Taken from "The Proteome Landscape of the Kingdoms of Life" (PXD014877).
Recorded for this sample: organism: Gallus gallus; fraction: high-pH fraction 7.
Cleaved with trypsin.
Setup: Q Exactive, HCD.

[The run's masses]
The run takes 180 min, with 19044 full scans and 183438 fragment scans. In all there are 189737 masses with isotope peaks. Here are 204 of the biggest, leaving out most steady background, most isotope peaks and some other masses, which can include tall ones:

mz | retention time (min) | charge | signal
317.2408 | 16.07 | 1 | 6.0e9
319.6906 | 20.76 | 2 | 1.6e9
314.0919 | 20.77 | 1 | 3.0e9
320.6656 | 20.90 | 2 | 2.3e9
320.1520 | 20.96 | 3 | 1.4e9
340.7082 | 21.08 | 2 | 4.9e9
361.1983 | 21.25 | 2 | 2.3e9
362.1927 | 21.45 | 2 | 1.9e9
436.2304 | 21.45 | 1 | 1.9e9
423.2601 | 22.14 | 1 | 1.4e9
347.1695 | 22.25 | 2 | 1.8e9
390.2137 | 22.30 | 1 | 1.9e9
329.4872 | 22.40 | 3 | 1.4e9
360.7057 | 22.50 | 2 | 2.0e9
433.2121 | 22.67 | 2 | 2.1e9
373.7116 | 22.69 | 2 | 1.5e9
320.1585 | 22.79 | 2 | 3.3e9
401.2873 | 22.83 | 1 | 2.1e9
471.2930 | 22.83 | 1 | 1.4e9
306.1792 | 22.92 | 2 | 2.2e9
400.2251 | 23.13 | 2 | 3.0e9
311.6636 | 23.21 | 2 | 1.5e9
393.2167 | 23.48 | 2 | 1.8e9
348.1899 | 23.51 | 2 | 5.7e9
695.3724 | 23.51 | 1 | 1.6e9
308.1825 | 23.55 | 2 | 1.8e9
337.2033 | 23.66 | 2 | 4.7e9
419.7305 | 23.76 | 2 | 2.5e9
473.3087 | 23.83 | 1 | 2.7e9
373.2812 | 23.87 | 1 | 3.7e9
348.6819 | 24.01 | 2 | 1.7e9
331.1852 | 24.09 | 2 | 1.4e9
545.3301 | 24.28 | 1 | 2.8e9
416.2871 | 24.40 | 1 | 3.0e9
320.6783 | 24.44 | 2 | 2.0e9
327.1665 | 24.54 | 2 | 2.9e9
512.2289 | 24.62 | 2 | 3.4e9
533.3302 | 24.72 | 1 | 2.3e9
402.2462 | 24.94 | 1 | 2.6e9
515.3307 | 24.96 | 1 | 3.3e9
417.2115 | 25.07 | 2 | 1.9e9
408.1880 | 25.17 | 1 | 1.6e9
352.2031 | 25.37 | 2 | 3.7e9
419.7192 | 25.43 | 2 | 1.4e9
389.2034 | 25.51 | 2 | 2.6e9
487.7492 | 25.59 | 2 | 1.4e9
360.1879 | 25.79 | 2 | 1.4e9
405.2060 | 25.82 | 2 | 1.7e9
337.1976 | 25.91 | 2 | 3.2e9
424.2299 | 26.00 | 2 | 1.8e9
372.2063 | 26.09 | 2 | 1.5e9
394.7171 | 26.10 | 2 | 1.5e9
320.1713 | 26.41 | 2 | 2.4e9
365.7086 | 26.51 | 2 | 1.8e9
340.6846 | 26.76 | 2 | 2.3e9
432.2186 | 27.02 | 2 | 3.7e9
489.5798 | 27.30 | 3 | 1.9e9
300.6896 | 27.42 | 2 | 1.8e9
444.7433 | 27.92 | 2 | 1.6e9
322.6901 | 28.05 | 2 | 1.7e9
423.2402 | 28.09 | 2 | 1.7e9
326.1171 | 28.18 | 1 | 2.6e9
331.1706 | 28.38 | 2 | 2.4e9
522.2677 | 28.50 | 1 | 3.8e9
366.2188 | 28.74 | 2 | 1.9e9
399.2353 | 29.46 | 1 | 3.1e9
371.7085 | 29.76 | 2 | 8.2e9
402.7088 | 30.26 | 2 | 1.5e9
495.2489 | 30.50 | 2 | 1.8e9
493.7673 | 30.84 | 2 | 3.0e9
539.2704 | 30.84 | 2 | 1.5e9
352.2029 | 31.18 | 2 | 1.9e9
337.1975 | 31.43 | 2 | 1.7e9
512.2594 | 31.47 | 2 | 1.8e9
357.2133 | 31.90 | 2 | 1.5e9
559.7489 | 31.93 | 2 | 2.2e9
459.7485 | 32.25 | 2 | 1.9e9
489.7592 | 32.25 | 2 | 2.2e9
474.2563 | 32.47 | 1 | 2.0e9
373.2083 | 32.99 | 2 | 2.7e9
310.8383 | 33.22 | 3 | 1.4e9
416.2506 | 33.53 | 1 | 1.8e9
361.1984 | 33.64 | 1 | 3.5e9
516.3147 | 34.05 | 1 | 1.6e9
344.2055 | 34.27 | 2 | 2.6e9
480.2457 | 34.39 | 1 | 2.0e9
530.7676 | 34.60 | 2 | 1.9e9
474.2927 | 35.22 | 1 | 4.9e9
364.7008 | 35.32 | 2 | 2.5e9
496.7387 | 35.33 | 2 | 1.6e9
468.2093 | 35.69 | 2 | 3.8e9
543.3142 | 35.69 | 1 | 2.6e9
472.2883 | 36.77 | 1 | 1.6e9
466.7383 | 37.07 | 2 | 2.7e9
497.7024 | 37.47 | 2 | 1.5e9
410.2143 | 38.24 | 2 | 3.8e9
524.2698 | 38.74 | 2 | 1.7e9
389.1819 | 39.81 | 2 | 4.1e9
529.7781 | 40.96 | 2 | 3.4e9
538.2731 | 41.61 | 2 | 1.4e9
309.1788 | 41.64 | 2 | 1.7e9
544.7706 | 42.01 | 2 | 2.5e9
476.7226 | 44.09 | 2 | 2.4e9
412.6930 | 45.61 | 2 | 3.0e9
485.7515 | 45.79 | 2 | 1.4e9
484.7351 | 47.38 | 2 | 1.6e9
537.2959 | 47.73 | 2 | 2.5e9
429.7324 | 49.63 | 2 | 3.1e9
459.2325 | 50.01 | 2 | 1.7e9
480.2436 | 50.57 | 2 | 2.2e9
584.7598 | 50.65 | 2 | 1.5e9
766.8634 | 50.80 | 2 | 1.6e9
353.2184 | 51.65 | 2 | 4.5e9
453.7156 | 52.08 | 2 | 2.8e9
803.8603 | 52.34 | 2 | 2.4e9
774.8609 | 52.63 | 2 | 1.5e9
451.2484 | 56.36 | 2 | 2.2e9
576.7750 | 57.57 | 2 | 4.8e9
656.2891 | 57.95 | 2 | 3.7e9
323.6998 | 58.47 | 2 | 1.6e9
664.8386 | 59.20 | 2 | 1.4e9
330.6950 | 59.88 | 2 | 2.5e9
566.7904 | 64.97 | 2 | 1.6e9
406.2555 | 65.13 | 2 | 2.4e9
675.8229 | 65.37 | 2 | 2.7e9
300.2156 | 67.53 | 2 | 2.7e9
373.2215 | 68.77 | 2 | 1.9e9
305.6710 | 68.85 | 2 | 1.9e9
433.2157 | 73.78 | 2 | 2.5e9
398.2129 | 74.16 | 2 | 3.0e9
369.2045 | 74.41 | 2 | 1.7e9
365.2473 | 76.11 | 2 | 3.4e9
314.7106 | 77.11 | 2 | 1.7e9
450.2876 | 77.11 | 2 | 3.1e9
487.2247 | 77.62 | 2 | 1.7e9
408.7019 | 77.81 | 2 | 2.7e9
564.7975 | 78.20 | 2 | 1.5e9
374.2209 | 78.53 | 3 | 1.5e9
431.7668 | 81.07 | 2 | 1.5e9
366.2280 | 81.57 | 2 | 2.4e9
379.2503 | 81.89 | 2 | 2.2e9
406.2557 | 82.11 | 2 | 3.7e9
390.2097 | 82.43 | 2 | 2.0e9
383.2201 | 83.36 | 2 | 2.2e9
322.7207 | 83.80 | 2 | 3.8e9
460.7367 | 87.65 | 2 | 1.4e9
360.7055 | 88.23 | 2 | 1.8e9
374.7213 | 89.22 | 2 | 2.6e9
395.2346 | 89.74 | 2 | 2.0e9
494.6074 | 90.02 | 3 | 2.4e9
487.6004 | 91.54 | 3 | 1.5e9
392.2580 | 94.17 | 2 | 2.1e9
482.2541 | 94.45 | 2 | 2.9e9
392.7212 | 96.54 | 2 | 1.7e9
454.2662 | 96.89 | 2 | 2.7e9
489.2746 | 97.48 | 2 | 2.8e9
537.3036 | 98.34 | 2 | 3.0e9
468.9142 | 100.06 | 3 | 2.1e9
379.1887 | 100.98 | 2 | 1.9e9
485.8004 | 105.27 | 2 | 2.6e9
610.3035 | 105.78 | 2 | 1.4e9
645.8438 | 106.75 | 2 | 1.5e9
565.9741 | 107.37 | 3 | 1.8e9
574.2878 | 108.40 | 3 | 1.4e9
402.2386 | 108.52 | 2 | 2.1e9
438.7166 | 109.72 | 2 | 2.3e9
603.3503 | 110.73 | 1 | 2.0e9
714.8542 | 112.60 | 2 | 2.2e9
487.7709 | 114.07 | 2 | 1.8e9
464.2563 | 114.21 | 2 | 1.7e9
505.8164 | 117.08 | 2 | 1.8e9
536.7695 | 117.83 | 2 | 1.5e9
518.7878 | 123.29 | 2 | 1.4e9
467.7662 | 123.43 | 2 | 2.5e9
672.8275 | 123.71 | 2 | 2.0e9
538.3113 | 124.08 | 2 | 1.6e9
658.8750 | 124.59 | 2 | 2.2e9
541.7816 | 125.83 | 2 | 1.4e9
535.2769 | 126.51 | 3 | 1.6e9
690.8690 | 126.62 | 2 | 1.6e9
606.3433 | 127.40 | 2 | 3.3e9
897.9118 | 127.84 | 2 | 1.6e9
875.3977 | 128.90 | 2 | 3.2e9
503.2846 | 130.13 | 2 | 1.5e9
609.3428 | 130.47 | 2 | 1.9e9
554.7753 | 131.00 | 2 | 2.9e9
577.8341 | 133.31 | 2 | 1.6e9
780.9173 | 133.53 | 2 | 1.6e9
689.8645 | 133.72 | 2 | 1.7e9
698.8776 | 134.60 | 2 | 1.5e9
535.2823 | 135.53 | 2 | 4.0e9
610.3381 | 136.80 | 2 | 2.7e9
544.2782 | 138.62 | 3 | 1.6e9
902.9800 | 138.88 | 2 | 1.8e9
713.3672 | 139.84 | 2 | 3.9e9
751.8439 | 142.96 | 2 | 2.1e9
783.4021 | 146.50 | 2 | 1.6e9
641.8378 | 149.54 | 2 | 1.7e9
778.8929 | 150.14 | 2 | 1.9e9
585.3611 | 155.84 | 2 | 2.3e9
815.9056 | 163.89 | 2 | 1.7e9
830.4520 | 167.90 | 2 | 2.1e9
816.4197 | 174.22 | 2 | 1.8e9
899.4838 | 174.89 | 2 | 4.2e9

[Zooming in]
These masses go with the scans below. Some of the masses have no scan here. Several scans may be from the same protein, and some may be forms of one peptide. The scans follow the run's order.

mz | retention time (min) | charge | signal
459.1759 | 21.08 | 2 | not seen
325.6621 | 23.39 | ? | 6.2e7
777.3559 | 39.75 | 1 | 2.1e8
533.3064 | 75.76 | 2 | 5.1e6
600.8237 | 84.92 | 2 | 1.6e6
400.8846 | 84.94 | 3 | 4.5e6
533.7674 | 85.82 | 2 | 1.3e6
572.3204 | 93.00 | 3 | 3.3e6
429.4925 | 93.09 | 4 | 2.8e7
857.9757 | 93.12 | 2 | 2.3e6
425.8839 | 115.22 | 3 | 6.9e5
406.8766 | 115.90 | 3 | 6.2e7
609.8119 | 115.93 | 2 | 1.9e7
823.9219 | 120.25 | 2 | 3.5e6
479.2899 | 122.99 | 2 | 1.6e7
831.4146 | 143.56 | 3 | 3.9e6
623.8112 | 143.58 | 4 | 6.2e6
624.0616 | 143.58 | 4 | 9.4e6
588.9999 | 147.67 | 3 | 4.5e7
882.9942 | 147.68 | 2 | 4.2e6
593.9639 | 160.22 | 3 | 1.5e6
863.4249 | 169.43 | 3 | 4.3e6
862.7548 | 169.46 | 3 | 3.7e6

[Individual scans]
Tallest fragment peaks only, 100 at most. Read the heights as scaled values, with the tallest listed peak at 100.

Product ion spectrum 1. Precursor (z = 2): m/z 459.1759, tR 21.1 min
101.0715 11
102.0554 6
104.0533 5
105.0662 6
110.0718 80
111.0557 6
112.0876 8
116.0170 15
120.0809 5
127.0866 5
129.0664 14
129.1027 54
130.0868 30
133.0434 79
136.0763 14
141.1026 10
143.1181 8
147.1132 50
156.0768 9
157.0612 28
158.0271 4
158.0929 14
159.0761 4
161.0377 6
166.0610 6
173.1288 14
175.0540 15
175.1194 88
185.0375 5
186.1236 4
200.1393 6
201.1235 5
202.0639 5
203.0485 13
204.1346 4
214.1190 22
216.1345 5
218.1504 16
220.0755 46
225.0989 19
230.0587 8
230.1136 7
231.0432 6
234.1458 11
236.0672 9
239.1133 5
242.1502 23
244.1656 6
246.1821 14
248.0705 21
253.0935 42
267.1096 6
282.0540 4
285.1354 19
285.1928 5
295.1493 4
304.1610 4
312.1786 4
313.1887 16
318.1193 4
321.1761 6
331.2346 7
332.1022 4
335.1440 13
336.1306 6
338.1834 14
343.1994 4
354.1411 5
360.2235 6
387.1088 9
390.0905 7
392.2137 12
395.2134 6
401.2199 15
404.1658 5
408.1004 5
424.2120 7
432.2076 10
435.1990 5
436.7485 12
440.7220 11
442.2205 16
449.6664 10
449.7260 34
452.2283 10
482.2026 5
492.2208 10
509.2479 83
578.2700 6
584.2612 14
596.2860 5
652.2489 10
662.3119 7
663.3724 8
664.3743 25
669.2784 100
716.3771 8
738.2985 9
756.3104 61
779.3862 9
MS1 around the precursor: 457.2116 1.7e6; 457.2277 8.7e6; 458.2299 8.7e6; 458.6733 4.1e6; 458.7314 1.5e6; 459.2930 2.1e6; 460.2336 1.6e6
Likeliest peptide: C(+57.02)SC(+57.02)GNYR at M+1
Estimated probability: 99%
Fragment annotation: 112.0876 (Imm-R-NH3), 133.0434 (a1), 136.0763 (Imm-Y), 158.0929 (y1-NH3), 175.1194 (y1), 220.0755 (a2), 230.0587 (b2-H2O), 248.0705 (b2), 332.1022 (C(+57.02)GN internal), 335.1440 (y5^2+), 338.1834 (y2), 390.0905 (b3-H2O), 408.1004 (b3), 435.1990 (y3-NH3), 449.6664 (precursor-H2O^2+), 452.2283 (y3), 492.2208 (y4-NH3), 509.2479 (y4), 652.2489 (y5-NH3), 669.2784 (y5), 738.2985 (y6-H2O), 756.3104 (y6)

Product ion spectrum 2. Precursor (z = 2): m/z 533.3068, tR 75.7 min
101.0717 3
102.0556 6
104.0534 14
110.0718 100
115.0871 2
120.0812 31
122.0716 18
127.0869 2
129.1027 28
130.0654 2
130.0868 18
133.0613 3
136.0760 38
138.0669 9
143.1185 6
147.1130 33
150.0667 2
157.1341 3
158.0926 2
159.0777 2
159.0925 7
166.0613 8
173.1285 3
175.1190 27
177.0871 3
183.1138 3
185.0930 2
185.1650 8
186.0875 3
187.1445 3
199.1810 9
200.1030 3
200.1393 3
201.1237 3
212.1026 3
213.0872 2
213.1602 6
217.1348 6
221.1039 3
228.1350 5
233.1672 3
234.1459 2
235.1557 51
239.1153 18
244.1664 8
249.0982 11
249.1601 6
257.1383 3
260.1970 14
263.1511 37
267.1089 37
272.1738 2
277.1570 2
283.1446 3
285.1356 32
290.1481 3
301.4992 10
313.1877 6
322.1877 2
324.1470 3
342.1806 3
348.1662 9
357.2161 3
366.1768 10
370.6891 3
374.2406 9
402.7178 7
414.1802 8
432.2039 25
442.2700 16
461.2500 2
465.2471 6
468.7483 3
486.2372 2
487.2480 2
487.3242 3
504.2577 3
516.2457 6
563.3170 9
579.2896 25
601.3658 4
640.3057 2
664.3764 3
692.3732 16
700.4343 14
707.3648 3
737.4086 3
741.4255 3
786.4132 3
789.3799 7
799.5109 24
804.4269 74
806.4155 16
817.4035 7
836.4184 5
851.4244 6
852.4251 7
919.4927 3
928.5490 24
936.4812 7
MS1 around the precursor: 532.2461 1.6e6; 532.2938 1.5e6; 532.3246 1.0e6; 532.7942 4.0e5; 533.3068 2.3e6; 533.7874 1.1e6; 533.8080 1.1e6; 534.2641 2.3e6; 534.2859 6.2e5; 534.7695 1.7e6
Likeliest peptide: HEVVNINLK
Estimated probability: 99%
Fragment annotation: 102.0556 (Imm-E), 110.0718 (Imm-H), 129.1027 (y1-H2O), 130.0868 (y1-NH3), 147.1130 (y1), 239.1153 (a2), 244.1664 (y4^2+), 249.0982 (b2-H2O), 260.1970 (y2), 267.1089 (b2), 290.1481 (b5^2+), 313.1877 (VVN internal), 348.1662 (b3-H2O), 357.2161 (y3-NH3), 366.1768 (b3), 374.2406 (y3), 465.2471 (b4), 487.3242 (y4), 579.2896 (b5), 601.3658 (y5), 664.3764 (a6), 692.3732 (b6), 700.4343 (y6), 799.5109 (y7), 806.4155 (b7), 919.4927 (b8), 928.5490 (y8)

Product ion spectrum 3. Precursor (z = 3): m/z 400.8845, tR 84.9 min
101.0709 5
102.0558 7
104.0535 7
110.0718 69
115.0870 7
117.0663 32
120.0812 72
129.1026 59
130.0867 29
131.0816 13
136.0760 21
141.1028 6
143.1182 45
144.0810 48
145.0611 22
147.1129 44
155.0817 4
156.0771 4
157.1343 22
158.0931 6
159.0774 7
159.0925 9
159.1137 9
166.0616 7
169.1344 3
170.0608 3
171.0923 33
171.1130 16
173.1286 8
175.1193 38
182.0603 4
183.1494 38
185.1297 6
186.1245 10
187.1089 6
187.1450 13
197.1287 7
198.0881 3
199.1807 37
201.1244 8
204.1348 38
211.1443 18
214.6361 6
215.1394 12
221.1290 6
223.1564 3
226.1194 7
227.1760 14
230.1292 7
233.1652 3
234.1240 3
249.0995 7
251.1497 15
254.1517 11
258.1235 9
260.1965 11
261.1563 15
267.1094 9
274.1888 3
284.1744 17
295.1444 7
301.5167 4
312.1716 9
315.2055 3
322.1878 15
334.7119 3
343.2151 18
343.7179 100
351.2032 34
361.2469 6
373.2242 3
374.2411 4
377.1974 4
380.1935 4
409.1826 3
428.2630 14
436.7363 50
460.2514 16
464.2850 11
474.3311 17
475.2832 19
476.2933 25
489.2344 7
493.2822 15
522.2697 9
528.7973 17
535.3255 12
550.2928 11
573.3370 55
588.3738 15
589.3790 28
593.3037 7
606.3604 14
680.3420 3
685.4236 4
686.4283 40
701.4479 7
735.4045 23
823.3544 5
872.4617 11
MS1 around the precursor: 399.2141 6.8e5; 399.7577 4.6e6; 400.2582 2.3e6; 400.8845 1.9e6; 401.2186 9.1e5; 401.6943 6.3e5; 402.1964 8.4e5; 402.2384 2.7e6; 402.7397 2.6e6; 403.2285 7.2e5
Likeliest peptide: GSALHEAALFGK
Estimated probability: 99%
Fragment annotation: 102.0558 (Imm-E), 110.0718 (Imm-H), 117.0663 (a2), 120.0812 (Imm-F), 129.1026 (y1-H2O), 130.0867 (y1-NH3), 145.0611 (b2), 147.1129 (y1), 186.1245 (y2-H2O), 187.1089 (y2-NH3), 198.0881 (b3-H2O), 204.1348 (y2), 322.1878 (ALH internal), 351.2032 (y3), 380.1935 (LHE internal), 409.1826 (HEAA internal), 436.7363 (y8^2+), 464.2850 (y4), 493.2822 (y9^2+), 528.7973 (y10^2+), 535.3255 (y5), 606.3604 (y6), 735.4045 (y7), 872.4617 (y8)

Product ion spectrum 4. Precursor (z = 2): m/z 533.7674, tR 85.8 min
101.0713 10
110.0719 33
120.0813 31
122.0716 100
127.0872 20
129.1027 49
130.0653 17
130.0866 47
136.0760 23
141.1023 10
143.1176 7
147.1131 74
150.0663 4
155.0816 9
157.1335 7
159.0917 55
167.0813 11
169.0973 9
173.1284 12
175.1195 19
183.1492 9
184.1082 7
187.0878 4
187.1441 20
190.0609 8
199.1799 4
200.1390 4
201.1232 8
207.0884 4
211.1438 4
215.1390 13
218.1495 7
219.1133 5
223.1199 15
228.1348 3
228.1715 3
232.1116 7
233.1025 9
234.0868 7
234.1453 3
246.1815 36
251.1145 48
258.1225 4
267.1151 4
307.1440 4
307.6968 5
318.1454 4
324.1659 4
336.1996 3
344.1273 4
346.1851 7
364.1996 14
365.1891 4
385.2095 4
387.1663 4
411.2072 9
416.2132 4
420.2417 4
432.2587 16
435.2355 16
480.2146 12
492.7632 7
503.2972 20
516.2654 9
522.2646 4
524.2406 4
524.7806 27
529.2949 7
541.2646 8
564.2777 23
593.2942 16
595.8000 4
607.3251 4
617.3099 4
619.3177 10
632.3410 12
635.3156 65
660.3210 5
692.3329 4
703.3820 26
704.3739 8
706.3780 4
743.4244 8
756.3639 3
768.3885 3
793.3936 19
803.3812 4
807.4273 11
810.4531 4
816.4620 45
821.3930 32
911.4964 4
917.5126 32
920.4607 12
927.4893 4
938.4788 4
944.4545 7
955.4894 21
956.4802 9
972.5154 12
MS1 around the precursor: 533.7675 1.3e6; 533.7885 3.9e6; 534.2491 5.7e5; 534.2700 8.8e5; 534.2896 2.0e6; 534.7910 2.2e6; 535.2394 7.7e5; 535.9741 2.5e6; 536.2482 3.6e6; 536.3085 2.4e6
Likeliest peptide: QMTLLDM(+15.99)AK
Estimated probability: 99%
Fragment annotation: 101.0713 (a1), 129.1027 (y1-H2O), 130.0866 (y1-NH3), 147.1131 (y1), 200.1390 (y2-H2O), 201.1232 (y2-NH3), 218.1495 (y2), 232.1116 (a2), 344.1273 (b3-NH3), 365.1891 (y3), 416.2132 (y4-CH4SO), 480.2146 (y4), 529.2949 (y5-CH4SO), 593.2942 (y5), 706.3780 (y6), 807.4273 (y7), 920.4607 (y8-H2O), 938.4788 (y8)

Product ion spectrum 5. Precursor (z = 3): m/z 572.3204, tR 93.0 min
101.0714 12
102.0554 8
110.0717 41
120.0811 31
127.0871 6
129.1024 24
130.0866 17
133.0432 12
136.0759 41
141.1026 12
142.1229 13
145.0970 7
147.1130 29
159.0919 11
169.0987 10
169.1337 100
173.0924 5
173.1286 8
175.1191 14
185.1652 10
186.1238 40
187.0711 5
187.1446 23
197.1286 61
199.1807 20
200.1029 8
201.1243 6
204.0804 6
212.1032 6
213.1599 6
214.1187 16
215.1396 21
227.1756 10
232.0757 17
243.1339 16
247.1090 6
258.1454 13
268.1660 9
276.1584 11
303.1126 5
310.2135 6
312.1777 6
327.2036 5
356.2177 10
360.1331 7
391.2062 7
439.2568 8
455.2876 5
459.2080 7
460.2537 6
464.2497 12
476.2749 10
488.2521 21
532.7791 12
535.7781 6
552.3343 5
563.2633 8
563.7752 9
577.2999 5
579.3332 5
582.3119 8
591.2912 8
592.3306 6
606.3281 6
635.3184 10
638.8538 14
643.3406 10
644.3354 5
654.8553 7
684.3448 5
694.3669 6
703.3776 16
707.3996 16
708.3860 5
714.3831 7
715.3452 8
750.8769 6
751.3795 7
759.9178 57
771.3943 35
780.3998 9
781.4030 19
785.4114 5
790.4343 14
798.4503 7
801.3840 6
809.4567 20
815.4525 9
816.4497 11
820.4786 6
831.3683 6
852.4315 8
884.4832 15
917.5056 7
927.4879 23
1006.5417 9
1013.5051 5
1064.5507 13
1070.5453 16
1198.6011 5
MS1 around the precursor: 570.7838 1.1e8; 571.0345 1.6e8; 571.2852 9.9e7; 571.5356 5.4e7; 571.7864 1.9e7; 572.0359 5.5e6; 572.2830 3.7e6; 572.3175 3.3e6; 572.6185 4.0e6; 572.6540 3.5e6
Likeliest peptide: PVLEIVHHNTVSLEK
Estimated probability: 99%
Fragment annotation: 102.0554 (Imm-E), 110.0717 (Imm-H), 129.1024 (y1-H2O), 130.0866 (y1-NH3), 147.1130 (y1), 169.1337 (a2), 197.1286 (b2), 258.1454 (y2-H2O), 276.1584 (y2), 310.2135 (b3), 356.2177 (LEI internal), 439.2568 (b4), 455.2876 (VLEI internal), 464.2497 (y8^2+), 476.2749 (y4), 532.7791 (y9^2+), 552.3343 (b5), 582.3119 (y10^2+), 638.8538 (y11^2+), 654.8553 (b12-H2O^2+), 694.3669 (y12-H2O^2+), 703.3776 (y12^2+), 759.9178 (y13^2+), 790.4343 (y7), 809.4567 (y14^2+), 927.4879 (y8), 1064.5507 (y9)

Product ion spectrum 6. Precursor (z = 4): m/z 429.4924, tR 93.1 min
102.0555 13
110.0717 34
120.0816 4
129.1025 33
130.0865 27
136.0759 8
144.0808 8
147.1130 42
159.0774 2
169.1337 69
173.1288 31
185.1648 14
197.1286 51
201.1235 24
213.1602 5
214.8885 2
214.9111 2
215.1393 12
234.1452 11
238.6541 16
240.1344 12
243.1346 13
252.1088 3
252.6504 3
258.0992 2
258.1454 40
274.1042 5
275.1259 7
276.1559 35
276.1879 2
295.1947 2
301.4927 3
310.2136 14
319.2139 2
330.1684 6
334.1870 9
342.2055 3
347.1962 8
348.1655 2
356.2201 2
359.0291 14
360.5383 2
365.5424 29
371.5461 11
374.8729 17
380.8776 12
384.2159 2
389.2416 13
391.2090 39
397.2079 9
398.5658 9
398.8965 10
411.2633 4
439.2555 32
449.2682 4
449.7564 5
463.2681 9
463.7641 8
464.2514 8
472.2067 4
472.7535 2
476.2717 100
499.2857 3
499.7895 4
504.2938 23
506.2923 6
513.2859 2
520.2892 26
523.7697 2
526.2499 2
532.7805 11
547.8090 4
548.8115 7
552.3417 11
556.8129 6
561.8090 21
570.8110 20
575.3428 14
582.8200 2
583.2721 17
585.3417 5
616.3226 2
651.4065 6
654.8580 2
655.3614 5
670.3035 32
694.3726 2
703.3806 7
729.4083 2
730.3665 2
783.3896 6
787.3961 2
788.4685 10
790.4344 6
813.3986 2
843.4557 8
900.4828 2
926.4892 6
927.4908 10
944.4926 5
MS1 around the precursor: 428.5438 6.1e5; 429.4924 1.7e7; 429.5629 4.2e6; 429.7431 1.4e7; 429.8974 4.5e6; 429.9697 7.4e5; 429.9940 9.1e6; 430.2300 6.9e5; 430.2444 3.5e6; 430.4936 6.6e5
Same neutral mass as scan 5, in a different charge state and at about the same time. Shared peaks include scan 5's y1, y2, y4, y7, y8, y8^2+, y9^2+ and y12^2+.
Likeliest peptide: PVLEIVHHNTVSLEK
Estimated probability: 99%
Fragment annotation: 102.0555 (Imm-E), 110.0717 (Imm-H), 129.1025 (y1-H2O), 130.0865 (y1-NH3), 147.1130 (y1), 169.1337 (a2), 173.1288 (TV-CO internal), 185.1648 (VL-CO internal), 197.1286 (b2), 201.1235 (TV internal), 213.1602 (VL internal), 215.1393 (LE-CO internal), 243.1346 (LE internal), 252.1088 (HN internal), 258.1454 (y2-H2O), 275.1259 (HH internal), 276.1559 (y2), 310.2136 (b3), 330.1684 (SLE internal), 342.2055 (VLE internal), 347.1962 (b9^3+), 356.2201 (LEI internal), 380.8776 (b10^3+), 389.2416 (y3), 411.2633 (a4), 439.2555 (b4), 463.2681 (b8^2+), 464.2514 (y8^2+), 476.2717 (y4), 520.2892 (b9^2+), 523.7697 (y9-H2O^2+), 532.7805 (y9^2+), 552.3417 (b5), 561.8090 (b10-H2O^2+), 570.8110 (b10^2+), 575.3428 (y5), 651.4065 (b6), 654.8580 (b12-H2O^2+), 694.3726 (y12-H2O^2+), 703.3806 (y12^2+), 788.4685 (b7), 790.4344 (y7), 927.4908 (y8)

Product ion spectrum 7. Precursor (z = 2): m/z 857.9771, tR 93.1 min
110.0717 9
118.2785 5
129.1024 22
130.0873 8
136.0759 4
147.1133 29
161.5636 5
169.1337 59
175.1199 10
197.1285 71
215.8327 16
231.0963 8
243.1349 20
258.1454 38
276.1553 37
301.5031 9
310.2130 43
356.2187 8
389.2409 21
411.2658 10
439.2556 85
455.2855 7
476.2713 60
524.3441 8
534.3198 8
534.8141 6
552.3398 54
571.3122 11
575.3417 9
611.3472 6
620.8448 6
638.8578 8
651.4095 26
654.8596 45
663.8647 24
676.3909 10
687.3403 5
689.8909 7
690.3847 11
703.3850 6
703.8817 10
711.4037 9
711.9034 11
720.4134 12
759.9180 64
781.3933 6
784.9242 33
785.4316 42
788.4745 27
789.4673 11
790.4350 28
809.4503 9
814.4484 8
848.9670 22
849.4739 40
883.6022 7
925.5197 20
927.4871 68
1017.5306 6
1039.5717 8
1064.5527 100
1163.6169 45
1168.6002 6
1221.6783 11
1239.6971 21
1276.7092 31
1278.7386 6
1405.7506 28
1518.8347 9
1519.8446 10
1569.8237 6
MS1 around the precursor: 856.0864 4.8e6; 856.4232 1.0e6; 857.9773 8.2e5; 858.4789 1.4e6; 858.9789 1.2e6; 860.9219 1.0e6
Same neutral mass as scan 5, in a different charge state and at about the same time. The peaks in common include that scan's y4, y7, y8, y9, y11^2+, y12^2+, y13^2+ and y14^2+.
Likeliest peptide: PVLEIVHHNTVSLEK
Estimated probability: 99%
Fragment annotation: 110.0717 (Imm-H), 129.1024 (y1-H2O), 130.0873 (y1-NH3), 147.1133 (y1), 169.1337 (a2), 197.1285 (b2), 243.1349 (LE internal), 258.1454 (y2-H2O), 276.1553 (y2), 310.2130 (b3), 356.2187 (LEI internal), 389.2409 (y3), 439.2556 (b4), 455.2855 (VLEI internal), 476.2713 (y4), 524.3441 (a5), 552.3398 (b5), 575.3417 (y5), 611.3472 (b11-H2O^2+), 638.8578 (y11^2+), 651.4095 (b6), 654.8596 (b12-H2O^2+), 663.8647 (b12^2+), 676.3909 (y6), 703.3850 (y12^2+), 703.8817 (y12^2+ M+1), 711.4037 (b13-H2O^2+), 711.9034 (b13-NH3^2+), 720.4134 (b13^2+), 759.9180 (y13^2+), 784.9242 (b14^2+), 785.4316 (b14^2+ M+1), 788.4745 (b7), 790.4350 (y7), 809.4503 (y14^2+), 848.9670 (precursor-H2O^2+), 849.4739 (precursor-NH3^2+), 925.5197 (b8), 927.4871 (y8), 1039.5717 (b9), 1064.5527 (y9), 1163.6169 (y10), 1221.6783 (b11-H2O), 1239.6971 (b11), 1276.7092 (y11), 1405.7506 (y12), 1518.8347 (y13), 1519.8446 (y13 M+1)

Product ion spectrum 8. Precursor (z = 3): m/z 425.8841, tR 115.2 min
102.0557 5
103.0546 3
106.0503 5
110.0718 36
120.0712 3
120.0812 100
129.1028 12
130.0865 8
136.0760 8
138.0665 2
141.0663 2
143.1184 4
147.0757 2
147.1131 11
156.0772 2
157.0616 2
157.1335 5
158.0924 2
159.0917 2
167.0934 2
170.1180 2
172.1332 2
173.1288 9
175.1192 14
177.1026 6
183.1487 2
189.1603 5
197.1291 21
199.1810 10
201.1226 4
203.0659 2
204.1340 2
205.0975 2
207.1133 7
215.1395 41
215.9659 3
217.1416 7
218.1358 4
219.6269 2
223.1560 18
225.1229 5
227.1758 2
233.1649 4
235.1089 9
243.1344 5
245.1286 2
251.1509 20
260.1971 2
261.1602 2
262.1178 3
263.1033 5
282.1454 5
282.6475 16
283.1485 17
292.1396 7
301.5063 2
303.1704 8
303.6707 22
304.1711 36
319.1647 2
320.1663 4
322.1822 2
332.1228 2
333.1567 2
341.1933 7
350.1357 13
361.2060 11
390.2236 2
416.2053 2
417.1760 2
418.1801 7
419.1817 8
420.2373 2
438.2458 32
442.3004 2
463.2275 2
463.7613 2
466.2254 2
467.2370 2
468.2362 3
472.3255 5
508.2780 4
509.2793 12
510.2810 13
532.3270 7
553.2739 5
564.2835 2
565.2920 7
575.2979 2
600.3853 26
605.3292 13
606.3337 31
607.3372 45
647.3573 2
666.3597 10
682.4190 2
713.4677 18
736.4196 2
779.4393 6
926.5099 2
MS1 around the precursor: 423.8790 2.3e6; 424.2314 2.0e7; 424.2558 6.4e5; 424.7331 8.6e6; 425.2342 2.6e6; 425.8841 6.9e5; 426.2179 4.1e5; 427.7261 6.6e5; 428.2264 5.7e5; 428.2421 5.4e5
Likeliest peptide: FSDFLLDPH(+57.02)K
Estimated probability: 75%
Fragment annotation: 110.0718 (Imm-H), 120.0812 (Imm-F), 129.1028 (y1-H2O), 130.0865 (y1-NH3), 147.1131 (y1), 207.1133 (a2), 219.6269 (y3^2+), 235.1089 (b2), 332.1228 (b3-H2O), 341.1933 (y2), 350.1357 (b3), 390.2236 (y6^2+), 420.2373 (y3-H2O), 438.2458 (y3), 463.7613 (y7^2+), 553.2739 (y4), 666.3597 (y5), 779.4393 (y6), 926.5099 (y7)

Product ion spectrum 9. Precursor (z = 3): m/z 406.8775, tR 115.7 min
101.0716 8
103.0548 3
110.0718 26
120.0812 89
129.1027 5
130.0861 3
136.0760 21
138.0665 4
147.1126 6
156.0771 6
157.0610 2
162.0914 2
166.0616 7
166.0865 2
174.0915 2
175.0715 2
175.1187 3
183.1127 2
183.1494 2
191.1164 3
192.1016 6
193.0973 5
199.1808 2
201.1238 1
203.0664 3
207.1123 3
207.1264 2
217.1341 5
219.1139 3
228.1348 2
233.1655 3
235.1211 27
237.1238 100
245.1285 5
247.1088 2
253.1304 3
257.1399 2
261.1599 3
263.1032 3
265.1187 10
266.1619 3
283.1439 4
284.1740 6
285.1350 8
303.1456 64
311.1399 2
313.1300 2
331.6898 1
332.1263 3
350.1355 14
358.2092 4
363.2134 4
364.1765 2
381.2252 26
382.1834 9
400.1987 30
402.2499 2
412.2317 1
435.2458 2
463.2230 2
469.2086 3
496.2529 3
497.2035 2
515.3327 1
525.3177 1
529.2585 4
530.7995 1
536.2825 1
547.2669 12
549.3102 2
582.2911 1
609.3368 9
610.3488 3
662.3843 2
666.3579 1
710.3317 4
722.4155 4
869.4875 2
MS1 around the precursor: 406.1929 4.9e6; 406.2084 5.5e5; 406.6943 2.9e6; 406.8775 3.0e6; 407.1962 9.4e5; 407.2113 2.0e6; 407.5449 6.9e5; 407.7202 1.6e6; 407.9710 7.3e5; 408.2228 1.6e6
Likeliest peptide: FSDFLLDPHK
Estimated probability: 99%
Fragment annotation: 110.0718 (Imm-H), 120.0812 (Imm-F), 129.1027 (y1-H2O), 130.0861 (y1-NH3), 147.1126 (y1), 191.1164 (y3^2+), 207.1123 (a2), 266.1619 (y2-H2O), 284.1740 (y2), 332.1263 (b3-H2O), 350.1355 (b3), 363.2134 (y3-H2O), 381.2252 (y3), 435.2458 (y7^2+), 463.2230 (SDFL internal), 469.2086 (a4), 496.2529 (y4), 497.2035 (b4), 536.2825 (y9^2+), 609.3368 (y5), 722.4155 (y6), 869.4875 (y7)

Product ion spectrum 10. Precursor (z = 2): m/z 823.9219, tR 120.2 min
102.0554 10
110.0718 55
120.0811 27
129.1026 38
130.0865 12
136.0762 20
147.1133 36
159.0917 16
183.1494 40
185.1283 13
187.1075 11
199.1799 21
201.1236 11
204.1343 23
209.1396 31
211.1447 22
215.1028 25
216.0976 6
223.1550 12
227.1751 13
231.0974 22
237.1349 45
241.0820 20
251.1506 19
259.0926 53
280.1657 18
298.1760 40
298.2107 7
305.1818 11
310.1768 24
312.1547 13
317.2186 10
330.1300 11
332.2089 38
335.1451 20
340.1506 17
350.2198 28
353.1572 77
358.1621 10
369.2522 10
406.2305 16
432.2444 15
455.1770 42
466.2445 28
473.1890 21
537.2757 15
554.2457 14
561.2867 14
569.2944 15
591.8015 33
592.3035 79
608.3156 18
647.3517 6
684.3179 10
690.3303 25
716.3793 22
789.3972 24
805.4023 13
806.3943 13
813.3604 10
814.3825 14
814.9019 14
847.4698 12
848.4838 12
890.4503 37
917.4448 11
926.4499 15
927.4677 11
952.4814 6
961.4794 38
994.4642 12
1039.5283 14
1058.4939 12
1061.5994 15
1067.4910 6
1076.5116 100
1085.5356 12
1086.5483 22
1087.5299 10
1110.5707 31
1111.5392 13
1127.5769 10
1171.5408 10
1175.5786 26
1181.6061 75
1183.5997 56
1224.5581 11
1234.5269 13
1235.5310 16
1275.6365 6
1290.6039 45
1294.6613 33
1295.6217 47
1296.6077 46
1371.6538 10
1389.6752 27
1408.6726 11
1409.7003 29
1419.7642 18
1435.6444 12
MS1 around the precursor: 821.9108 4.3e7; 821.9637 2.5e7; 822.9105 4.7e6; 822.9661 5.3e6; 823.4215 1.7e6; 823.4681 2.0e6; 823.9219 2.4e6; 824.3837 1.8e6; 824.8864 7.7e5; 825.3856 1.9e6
Likeliest peptide: SQHIAALIEDYTTGK
Estimated probability: 99%
Fragment annotation: 102.0554 (Imm-E), 110.0718 (Imm-H), 129.1026 (y1-H2O), 130.0865 (y1-NH3), 136.0762 (Imm-Y), 147.1133 (y1), 187.1075 (y2-NH3), 204.1343 (y2), 216.0976 (b2), 298.2107 (ALI internal), 305.1818 (y3), 335.1451 (b3-H2O), 340.1506 (IED-H2O internal), 353.1572 (b3), 358.1621 (IED internal), 369.2522 (IAAL internal), 406.2305 (y4), 466.2445 (b4), 537.2757 (b5), 569.2944 (y5), 608.3156 (b6), 684.3179 (y6), 716.3793 (y13^2+), 813.3604 (y7), 926.4499 (y8), 1039.5283 (y9), 1110.5707 (y10), 1181.6061 (y11)

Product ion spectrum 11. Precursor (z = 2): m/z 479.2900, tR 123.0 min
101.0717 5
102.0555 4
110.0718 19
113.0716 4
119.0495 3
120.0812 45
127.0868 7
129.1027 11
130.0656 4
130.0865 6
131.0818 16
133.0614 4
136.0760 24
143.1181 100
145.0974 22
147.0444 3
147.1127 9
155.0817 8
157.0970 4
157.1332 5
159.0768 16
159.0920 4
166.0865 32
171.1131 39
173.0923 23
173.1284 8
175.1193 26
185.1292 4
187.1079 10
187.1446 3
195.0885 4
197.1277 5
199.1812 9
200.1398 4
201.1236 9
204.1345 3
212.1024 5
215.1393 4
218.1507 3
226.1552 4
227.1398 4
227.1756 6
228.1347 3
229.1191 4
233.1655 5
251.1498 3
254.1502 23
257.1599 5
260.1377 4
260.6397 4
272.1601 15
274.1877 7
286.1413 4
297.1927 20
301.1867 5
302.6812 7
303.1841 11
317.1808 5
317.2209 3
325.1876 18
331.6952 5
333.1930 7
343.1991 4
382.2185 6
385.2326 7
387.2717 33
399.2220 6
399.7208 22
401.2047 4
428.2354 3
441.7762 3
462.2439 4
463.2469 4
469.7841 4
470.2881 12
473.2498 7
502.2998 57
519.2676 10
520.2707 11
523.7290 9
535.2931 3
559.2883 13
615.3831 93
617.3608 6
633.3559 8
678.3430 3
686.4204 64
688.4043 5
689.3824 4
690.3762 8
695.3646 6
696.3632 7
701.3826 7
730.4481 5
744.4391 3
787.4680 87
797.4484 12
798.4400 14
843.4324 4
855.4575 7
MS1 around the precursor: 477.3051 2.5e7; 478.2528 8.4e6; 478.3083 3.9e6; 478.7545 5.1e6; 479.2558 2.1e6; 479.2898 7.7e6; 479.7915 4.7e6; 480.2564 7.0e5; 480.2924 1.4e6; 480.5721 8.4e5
Likeliest peptide: GLTALDIVR
Estimated probability: 98%
Fragment annotation: 143.1181 (a2), 145.0974 (TA-CO internal), 155.0817 (TA-H2O internal), 157.1332 (AL-CO internal), 171.1131 (b2), 173.0923 (TA internal), 175.1193 (y1), 185.1292 (AL internal), 187.1446 (LT-CO internal), 197.1277 (LT-H2O internal), 201.1236 (LD-CO internal), 215.1393 (LT internal), 229.1191 (LD internal), 254.1502 (b3-H2O), 257.1599 (y2-NH3), 272.1601 (b3), 274.1877 (y2), 325.1876 (b4-H2O), 343.1991 (b4), 385.2326 (y7-H2O^2+), 387.2717 (y3), 401.2047 (TALD internal), 441.7762 (y8-H2O^2+), 470.2881 (precursor-H2O^2+), 502.2998 (y4), 615.3831 (y5), 686.4204 (y6), 787.4680 (y7)

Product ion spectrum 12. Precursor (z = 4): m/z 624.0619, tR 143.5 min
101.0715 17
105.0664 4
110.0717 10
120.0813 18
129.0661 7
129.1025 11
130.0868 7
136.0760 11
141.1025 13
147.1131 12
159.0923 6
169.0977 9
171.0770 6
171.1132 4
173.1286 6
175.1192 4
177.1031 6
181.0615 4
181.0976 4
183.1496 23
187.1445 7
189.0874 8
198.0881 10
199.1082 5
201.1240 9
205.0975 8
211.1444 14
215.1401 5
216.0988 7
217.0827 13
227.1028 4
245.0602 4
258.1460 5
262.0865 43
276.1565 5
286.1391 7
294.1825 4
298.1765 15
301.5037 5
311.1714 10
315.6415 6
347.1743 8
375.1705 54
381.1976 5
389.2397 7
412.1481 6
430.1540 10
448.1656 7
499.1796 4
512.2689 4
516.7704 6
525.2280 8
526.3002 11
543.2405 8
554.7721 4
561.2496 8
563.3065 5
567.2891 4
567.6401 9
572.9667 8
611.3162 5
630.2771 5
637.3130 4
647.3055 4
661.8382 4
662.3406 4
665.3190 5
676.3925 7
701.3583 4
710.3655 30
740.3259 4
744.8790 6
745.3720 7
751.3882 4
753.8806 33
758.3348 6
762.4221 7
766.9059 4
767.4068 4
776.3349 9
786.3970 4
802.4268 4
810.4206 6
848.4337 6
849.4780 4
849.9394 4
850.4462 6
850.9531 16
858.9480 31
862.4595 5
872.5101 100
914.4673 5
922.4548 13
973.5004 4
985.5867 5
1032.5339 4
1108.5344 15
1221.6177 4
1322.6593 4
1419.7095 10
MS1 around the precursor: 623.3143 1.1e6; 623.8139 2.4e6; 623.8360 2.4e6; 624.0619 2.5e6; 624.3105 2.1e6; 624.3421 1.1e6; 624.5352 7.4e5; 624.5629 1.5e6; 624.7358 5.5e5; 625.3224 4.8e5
Likeliest peptide: TDGSSLSQPLSPTLWC(+57.02)HVHLEK at M+1
Estimated probability: 99%
Fragment annotation: 101.0715 (Imm-Q), 110.0717 (Imm-H), 129.1025 (y1-H2O), 130.0868 (y1-NH3), 147.1131 (y1), 159.0923 (Imm-W), 189.0874 (a2), 217.0827 (b2), 258.1460 (y2-H2O), 276.1565 (y2), 286.1391 (SPT internal), 298.1765 (PLS internal), 389.2397 (y3), 430.1540 (b5-H2O), 448.1656 (b5), 526.3002 (y4), 543.2405 (b6-H2O), 554.7721 (y8^2+), 561.2496 (b6), 572.9667 (y14^3+), 611.3162 (y9^2+), 630.2771 (b7-H2O), 661.8382 (y10^2+), 662.3406 (y10^2+ M+1), 701.3583 (y11-H2O^2+), 710.3655 (y11^2+), 744.8790 (y12-H2O^2+), 745.3720 (y12-NH3^2+), 753.8806 (y12^2+), 758.3348 (b8-H2O), 762.4221 (y6), 776.3349 (b8), 810.4206 (y13^2+), 849.9394 (y14-H2O^2+), 850.4462 (y14-NH3^2+), 850.9531 (y14-NH3^2+ M+1), 858.9480 (y14^2+), 914.4673 (y15-NH3^2+), 922.4548 (y7), 1108.5344 (y8), 1221.6177 (y9), 1322.6593 (y10), 1419.7095 (y11)

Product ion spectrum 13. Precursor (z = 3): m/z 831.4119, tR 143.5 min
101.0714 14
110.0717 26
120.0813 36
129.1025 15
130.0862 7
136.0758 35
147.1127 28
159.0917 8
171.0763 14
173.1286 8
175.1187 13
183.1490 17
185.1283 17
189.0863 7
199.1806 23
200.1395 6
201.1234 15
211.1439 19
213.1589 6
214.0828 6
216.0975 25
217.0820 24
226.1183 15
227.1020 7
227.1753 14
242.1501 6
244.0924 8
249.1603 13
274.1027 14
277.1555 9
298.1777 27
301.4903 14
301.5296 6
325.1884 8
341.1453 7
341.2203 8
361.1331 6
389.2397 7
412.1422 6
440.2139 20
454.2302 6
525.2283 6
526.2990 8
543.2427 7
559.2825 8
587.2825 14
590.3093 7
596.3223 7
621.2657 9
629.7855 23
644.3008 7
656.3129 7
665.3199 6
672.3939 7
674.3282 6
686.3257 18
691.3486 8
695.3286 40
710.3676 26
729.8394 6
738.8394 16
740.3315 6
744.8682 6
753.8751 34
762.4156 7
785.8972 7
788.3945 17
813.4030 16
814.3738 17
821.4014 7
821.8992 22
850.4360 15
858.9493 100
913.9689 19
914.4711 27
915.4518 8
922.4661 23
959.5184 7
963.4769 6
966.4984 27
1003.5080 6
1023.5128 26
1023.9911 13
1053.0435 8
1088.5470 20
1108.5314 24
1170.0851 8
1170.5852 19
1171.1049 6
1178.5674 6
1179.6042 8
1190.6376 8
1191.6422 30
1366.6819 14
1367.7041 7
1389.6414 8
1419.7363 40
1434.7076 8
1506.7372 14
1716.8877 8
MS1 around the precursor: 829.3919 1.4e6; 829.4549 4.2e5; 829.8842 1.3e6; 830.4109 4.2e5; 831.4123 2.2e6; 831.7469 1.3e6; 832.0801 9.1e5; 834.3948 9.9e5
Likeliest peptide: TDGSSLSQPLSPTLWC(+57.02)HVHLEK
Estimated probability: 99%
Fragment annotation: 101.0714 (Imm-Q), 110.0717 (Imm-H), 129.1025 (y1-H2O), 130.0862 (y1-NH3), 147.1127 (y1), 159.0917 (Imm-W), 189.0863 (a2), 217.0820 (b2), 274.1027 (b3), 298.1777 (PLS internal), 361.1331 (b4), 389.2397 (y3), 526.2990 (y4), 543.2427 (b6-H2O), 710.3676 (y11^2+), 744.8682 (y12-H2O^2+), 753.8751 (y12^2+), 762.4156 (y6), 850.4360 (y14-NH3^2+), 858.9493 (y14^2+), 913.9689 (y15-H2O^2+), 914.4711 (y15-NH3^2+), 922.4661 (y7), 966.4984 (y16^2+), 1108.5314 (y8), 1170.5852 (b12), 1366.6819 (b14-H2O), 1419.7363 (y11), 1506.7372 (y12), 1716.8877 (y14)

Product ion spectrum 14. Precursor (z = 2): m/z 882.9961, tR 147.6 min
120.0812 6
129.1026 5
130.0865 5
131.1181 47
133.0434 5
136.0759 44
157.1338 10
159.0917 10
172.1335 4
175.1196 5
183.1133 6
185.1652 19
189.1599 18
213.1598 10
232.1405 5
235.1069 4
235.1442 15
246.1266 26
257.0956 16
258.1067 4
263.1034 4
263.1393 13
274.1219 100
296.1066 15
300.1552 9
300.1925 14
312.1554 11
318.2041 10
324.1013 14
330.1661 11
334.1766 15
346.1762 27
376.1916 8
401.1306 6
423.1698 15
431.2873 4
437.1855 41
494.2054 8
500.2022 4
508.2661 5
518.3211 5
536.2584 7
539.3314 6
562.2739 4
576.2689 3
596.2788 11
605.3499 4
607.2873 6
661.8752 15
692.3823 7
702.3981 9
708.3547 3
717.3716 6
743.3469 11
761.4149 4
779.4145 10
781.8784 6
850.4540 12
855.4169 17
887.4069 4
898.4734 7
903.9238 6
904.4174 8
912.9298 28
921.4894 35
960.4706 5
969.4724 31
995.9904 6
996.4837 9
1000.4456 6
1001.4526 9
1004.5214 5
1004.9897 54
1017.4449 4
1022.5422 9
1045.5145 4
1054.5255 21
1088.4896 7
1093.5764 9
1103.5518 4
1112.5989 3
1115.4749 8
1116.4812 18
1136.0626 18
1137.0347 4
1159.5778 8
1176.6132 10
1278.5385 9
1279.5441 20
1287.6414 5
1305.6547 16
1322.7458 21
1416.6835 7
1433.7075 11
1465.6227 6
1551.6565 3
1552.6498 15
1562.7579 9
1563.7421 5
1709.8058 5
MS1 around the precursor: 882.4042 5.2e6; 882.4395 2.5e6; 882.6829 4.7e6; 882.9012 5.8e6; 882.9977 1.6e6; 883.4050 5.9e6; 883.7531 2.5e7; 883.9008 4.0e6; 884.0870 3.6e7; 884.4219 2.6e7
Likeliest peptide: LSEIPLTLHSASELVR
Estimated probability: 90%
Fragment annotation: 175.1196 (y1), 183.1133 (b2-H2O), 312.1554 (b3-H2O), 330.1661 (b3), 661.8752 (y12^2+), 761.4149 (y7), 898.4734 (y8), 1112.5989 (y10), 1322.7458 (y12)

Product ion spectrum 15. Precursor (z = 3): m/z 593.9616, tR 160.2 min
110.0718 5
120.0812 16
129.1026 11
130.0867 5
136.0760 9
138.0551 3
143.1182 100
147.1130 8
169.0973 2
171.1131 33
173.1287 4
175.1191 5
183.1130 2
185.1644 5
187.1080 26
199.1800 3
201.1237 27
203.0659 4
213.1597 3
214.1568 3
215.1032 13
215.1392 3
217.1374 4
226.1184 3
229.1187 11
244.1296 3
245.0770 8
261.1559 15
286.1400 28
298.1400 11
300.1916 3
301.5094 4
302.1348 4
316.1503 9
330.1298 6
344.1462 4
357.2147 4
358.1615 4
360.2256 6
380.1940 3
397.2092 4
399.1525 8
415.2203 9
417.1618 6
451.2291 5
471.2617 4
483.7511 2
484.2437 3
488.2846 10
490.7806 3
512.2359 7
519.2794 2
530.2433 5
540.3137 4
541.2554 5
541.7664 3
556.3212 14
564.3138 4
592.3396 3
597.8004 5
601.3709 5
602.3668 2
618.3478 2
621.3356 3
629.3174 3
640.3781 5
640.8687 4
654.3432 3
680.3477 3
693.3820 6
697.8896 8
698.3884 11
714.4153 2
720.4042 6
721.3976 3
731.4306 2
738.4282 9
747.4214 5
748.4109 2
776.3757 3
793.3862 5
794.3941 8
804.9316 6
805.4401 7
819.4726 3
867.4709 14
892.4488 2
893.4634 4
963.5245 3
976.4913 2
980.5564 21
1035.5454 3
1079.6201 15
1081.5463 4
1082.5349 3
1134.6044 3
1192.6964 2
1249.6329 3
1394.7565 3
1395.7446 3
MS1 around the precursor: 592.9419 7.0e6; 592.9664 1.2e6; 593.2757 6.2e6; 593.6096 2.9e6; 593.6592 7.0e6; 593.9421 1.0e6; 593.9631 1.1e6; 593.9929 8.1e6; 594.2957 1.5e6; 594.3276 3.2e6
Likeliest peptide: DLDELIDC(+57.02)LHPQGVR
Estimated probability: 90%
Fragment annotation: 110.0718 (Imm-H), 175.1191 (y1), 201.1237 (a2), 229.1187 (b2), 316.1503 (a3), 344.1462 (b3), 483.7511 (y8^2+), 541.2554 (y9^2+), 556.3212 (y5), 597.8004 (y10^2+), 654.3432 (y11^2+), 693.3820 (y6), 776.3757 (y13^2+)
Likely co-fragmented peptide: GLDVDSLVIEHIQVNK [z=3] - 147.1130 (y1), 171.1131 (b2), 261.1559 (y2), 286.1400 (b3), 360.2256 (y3), 488.2846 (y4), 601.3709 (y5), 738.4282 (y6), 867.4709 (y7), 980.5564 (y8), 1079.6201 (y9), 1394.7565 (y12)

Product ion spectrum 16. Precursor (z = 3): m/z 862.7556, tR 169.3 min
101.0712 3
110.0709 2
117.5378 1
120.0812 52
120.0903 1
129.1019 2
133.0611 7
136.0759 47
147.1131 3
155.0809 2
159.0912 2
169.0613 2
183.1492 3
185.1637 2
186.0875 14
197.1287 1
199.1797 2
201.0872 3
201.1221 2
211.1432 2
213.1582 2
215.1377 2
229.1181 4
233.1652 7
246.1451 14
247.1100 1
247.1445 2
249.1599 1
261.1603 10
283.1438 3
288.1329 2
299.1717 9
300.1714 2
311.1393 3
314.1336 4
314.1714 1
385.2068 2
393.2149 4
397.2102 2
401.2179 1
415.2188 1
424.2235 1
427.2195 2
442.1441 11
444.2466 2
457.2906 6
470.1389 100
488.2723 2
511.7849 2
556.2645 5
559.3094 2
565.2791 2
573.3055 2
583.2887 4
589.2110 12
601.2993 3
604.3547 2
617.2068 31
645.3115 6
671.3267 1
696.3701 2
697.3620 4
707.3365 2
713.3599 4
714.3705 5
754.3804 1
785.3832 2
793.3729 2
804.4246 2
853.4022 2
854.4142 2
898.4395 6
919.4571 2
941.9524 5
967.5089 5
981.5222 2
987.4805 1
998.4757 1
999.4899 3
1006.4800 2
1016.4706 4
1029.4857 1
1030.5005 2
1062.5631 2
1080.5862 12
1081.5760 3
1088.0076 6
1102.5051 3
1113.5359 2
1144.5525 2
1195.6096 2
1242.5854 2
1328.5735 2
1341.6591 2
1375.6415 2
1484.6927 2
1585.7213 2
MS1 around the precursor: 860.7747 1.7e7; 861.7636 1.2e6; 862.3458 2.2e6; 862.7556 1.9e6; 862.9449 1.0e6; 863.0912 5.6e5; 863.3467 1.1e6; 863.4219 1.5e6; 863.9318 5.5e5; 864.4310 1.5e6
Likeliest peptide: GQLIYESPITC(+57.02)EYLDEAFPGRK
Estimated probability: 99%
Fragment annotation: 101.0712 (Imm-Q), 120.0812 (Imm-F), 129.1019 (y1-H2O), 136.0759 (Imm-Y), 147.1131 (y1), 169.0613 (b2-NH3), 186.0875 (b2), 299.1717 (b3), 314.1336 (ESP internal), 427.2195 (ESPI internal), 457.2906 (y4), 604.3547 (y5), 793.3729 (y13^2+), 804.4246 (y7), 898.4395 (y15^2+), 919.4571 (y8), 941.9524 (y16^2+), 1006.4800 (y17^2+), 1088.0076 (y18^2+), 1144.5525 (y19^2+), 1195.6096 (y10), 1484.6927 (y12), 1585.7213 (y13)

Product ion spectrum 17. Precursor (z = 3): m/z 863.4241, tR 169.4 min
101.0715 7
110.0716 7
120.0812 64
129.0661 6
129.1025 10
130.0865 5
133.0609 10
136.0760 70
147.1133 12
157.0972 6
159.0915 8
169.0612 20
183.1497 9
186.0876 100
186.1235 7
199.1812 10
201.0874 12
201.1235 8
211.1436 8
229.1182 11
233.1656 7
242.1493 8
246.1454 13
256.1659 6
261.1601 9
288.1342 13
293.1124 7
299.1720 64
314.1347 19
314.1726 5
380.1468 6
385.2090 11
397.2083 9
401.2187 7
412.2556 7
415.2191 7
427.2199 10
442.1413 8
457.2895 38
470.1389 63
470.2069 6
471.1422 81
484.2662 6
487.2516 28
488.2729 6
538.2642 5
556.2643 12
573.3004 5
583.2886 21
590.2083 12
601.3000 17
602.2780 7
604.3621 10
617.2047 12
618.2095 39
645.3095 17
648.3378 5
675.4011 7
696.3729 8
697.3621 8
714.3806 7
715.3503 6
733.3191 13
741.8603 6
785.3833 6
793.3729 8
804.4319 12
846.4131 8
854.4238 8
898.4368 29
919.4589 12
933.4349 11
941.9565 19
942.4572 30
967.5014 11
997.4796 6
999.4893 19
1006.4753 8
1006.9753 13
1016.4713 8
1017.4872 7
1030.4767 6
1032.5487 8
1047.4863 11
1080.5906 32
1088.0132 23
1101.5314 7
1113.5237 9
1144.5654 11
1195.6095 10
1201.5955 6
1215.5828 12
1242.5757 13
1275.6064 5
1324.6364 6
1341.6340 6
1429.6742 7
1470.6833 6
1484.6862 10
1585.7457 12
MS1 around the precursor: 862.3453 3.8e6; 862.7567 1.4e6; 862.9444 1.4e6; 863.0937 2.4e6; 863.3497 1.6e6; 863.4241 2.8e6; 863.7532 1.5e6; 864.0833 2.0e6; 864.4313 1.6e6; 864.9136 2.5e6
Likeliest peptide: GQLIYESPITC(+57.02)EYLDEAFPGRK at M+2
Estimated probability: 99%
Fragment annotation: 101.0715 (Imm-Q), 120.0812 (Imm-F), 129.1025 (y1-H2O), 130.0865 (y1-NH3), 136.0760 (Imm-Y), 147.1133 (y1), 169.0612 (b2-NH3), 186.0876 (b2), 299.1720 (b3), 314.1347 (ESP internal), 380.1468 (YES internal), 412.2556 (b4), 427.2199 (ESPI internal), 457.2895 (y4), 604.3621 (y5), 675.4011 (y6), 793.3729 (y13^2+), 804.4319 (y7), 898.4368 (y15^2+), 919.4589 (y8), 933.4349 (y16-NH3^2+), 941.9565 (y16^2+), 942.4572 (y16^2+ M+1), 997.4796 (y17-H2O^2+), 1006.4753 (y17^2+), 1006.9753 (y17^2+ M+1), 1032.5487 (y9), 1088.0132 (y18^2+), 1144.5654 (y19^2+), 1195.6095 (y10), 1324.6364 (y11), 1484.6862 (y12), 1585.7457 (y13)

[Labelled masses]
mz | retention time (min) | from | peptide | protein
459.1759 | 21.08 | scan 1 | C(+57.02)SC(+57.02)GNYR at M+1 | BAZ1B
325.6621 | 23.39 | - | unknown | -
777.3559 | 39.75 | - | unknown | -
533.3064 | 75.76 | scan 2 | HEVVNINLK | GSTO2
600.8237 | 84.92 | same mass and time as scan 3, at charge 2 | GSALHEAALFGK | ANKS1A (or a close relative)
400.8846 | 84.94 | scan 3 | GSALHEAALFGK | ANKS1A (or a close relative)
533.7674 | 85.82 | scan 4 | QMTLLDM(+15.99)AK | BAZ1B
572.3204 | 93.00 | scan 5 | PVLEIVHHNTVSLEK | BAZ1B
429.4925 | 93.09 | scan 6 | PVLEIVHHNTVSLEK | BAZ1B
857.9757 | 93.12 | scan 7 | PVLEIVHHNTVSLEK | BAZ1B
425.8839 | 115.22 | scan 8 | FSDFLLDPH(+57.02)K (uncertain) | BAZ1B, if the peptide is right
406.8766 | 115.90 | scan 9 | FSDFLLDPHK | BAZ1B
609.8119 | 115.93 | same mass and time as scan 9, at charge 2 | FSDFLLDPHK | BAZ1B
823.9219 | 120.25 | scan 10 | SQHIAALIEDYTTGK | ANKS1A
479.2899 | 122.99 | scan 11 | GLTALDIVR | ANKS1A
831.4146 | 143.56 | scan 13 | TDGSSLSQPLSPTLWC(+57.02)HVHLEK | BAZ1B
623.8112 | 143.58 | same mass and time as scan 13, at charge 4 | TDGSSLSQPLSPTLWC(+57.02)HVHLEK | BAZ1B
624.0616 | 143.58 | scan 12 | TDGSSLSQPLSPTLWC(+57.02)HVHLEK at M+1 | BAZ1B
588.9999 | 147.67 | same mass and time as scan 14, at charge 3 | LSEIPLTLHSASELVR | BAZ1B
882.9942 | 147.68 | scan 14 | LSEIPLTLHSASELVR | BAZ1B
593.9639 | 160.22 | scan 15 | DLDELIDC(+57.02)LHPQGVR | BAZ1B
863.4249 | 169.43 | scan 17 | GQLIYESPITC(+57.02)EYLDEAFPGRK at M+2 | GSTO2
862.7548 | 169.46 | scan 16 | GQLIYESPITC(+57.02)EYLDEAFPGRK | GSTO2

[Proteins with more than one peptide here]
- Scans 1, 4, 5, 6, 7, 9, 12, 13, 14 and 15: 7 peptides of Tyrosine-protein kinase BAZ1B (BAZ1B, A0A8V1AMK9). These scans cover residues 89-103, 289-298, 324-345, 434-442, 674-689, 998-1012 and 1396-1402 of its 1489 residues. Scan 8 may belong here too.
- Scans 2, 16 and 17: 2 peptides of Glutathione S-transferase omega (GSTO2, A0A8V0ZJE0). These scans cover residues 49-57 and 80-101 of its 239 residues.
- Scans 3, 10 and 11: 3 peptides of Ankyrin repeat and sterile alpha motif domain containing 1A (ANKS1A, A0A8V1A543). These scans cover residues 255-266, 287-295 and 302-316 of its 1167 residues. 1 of the peptides could also come from a close relative.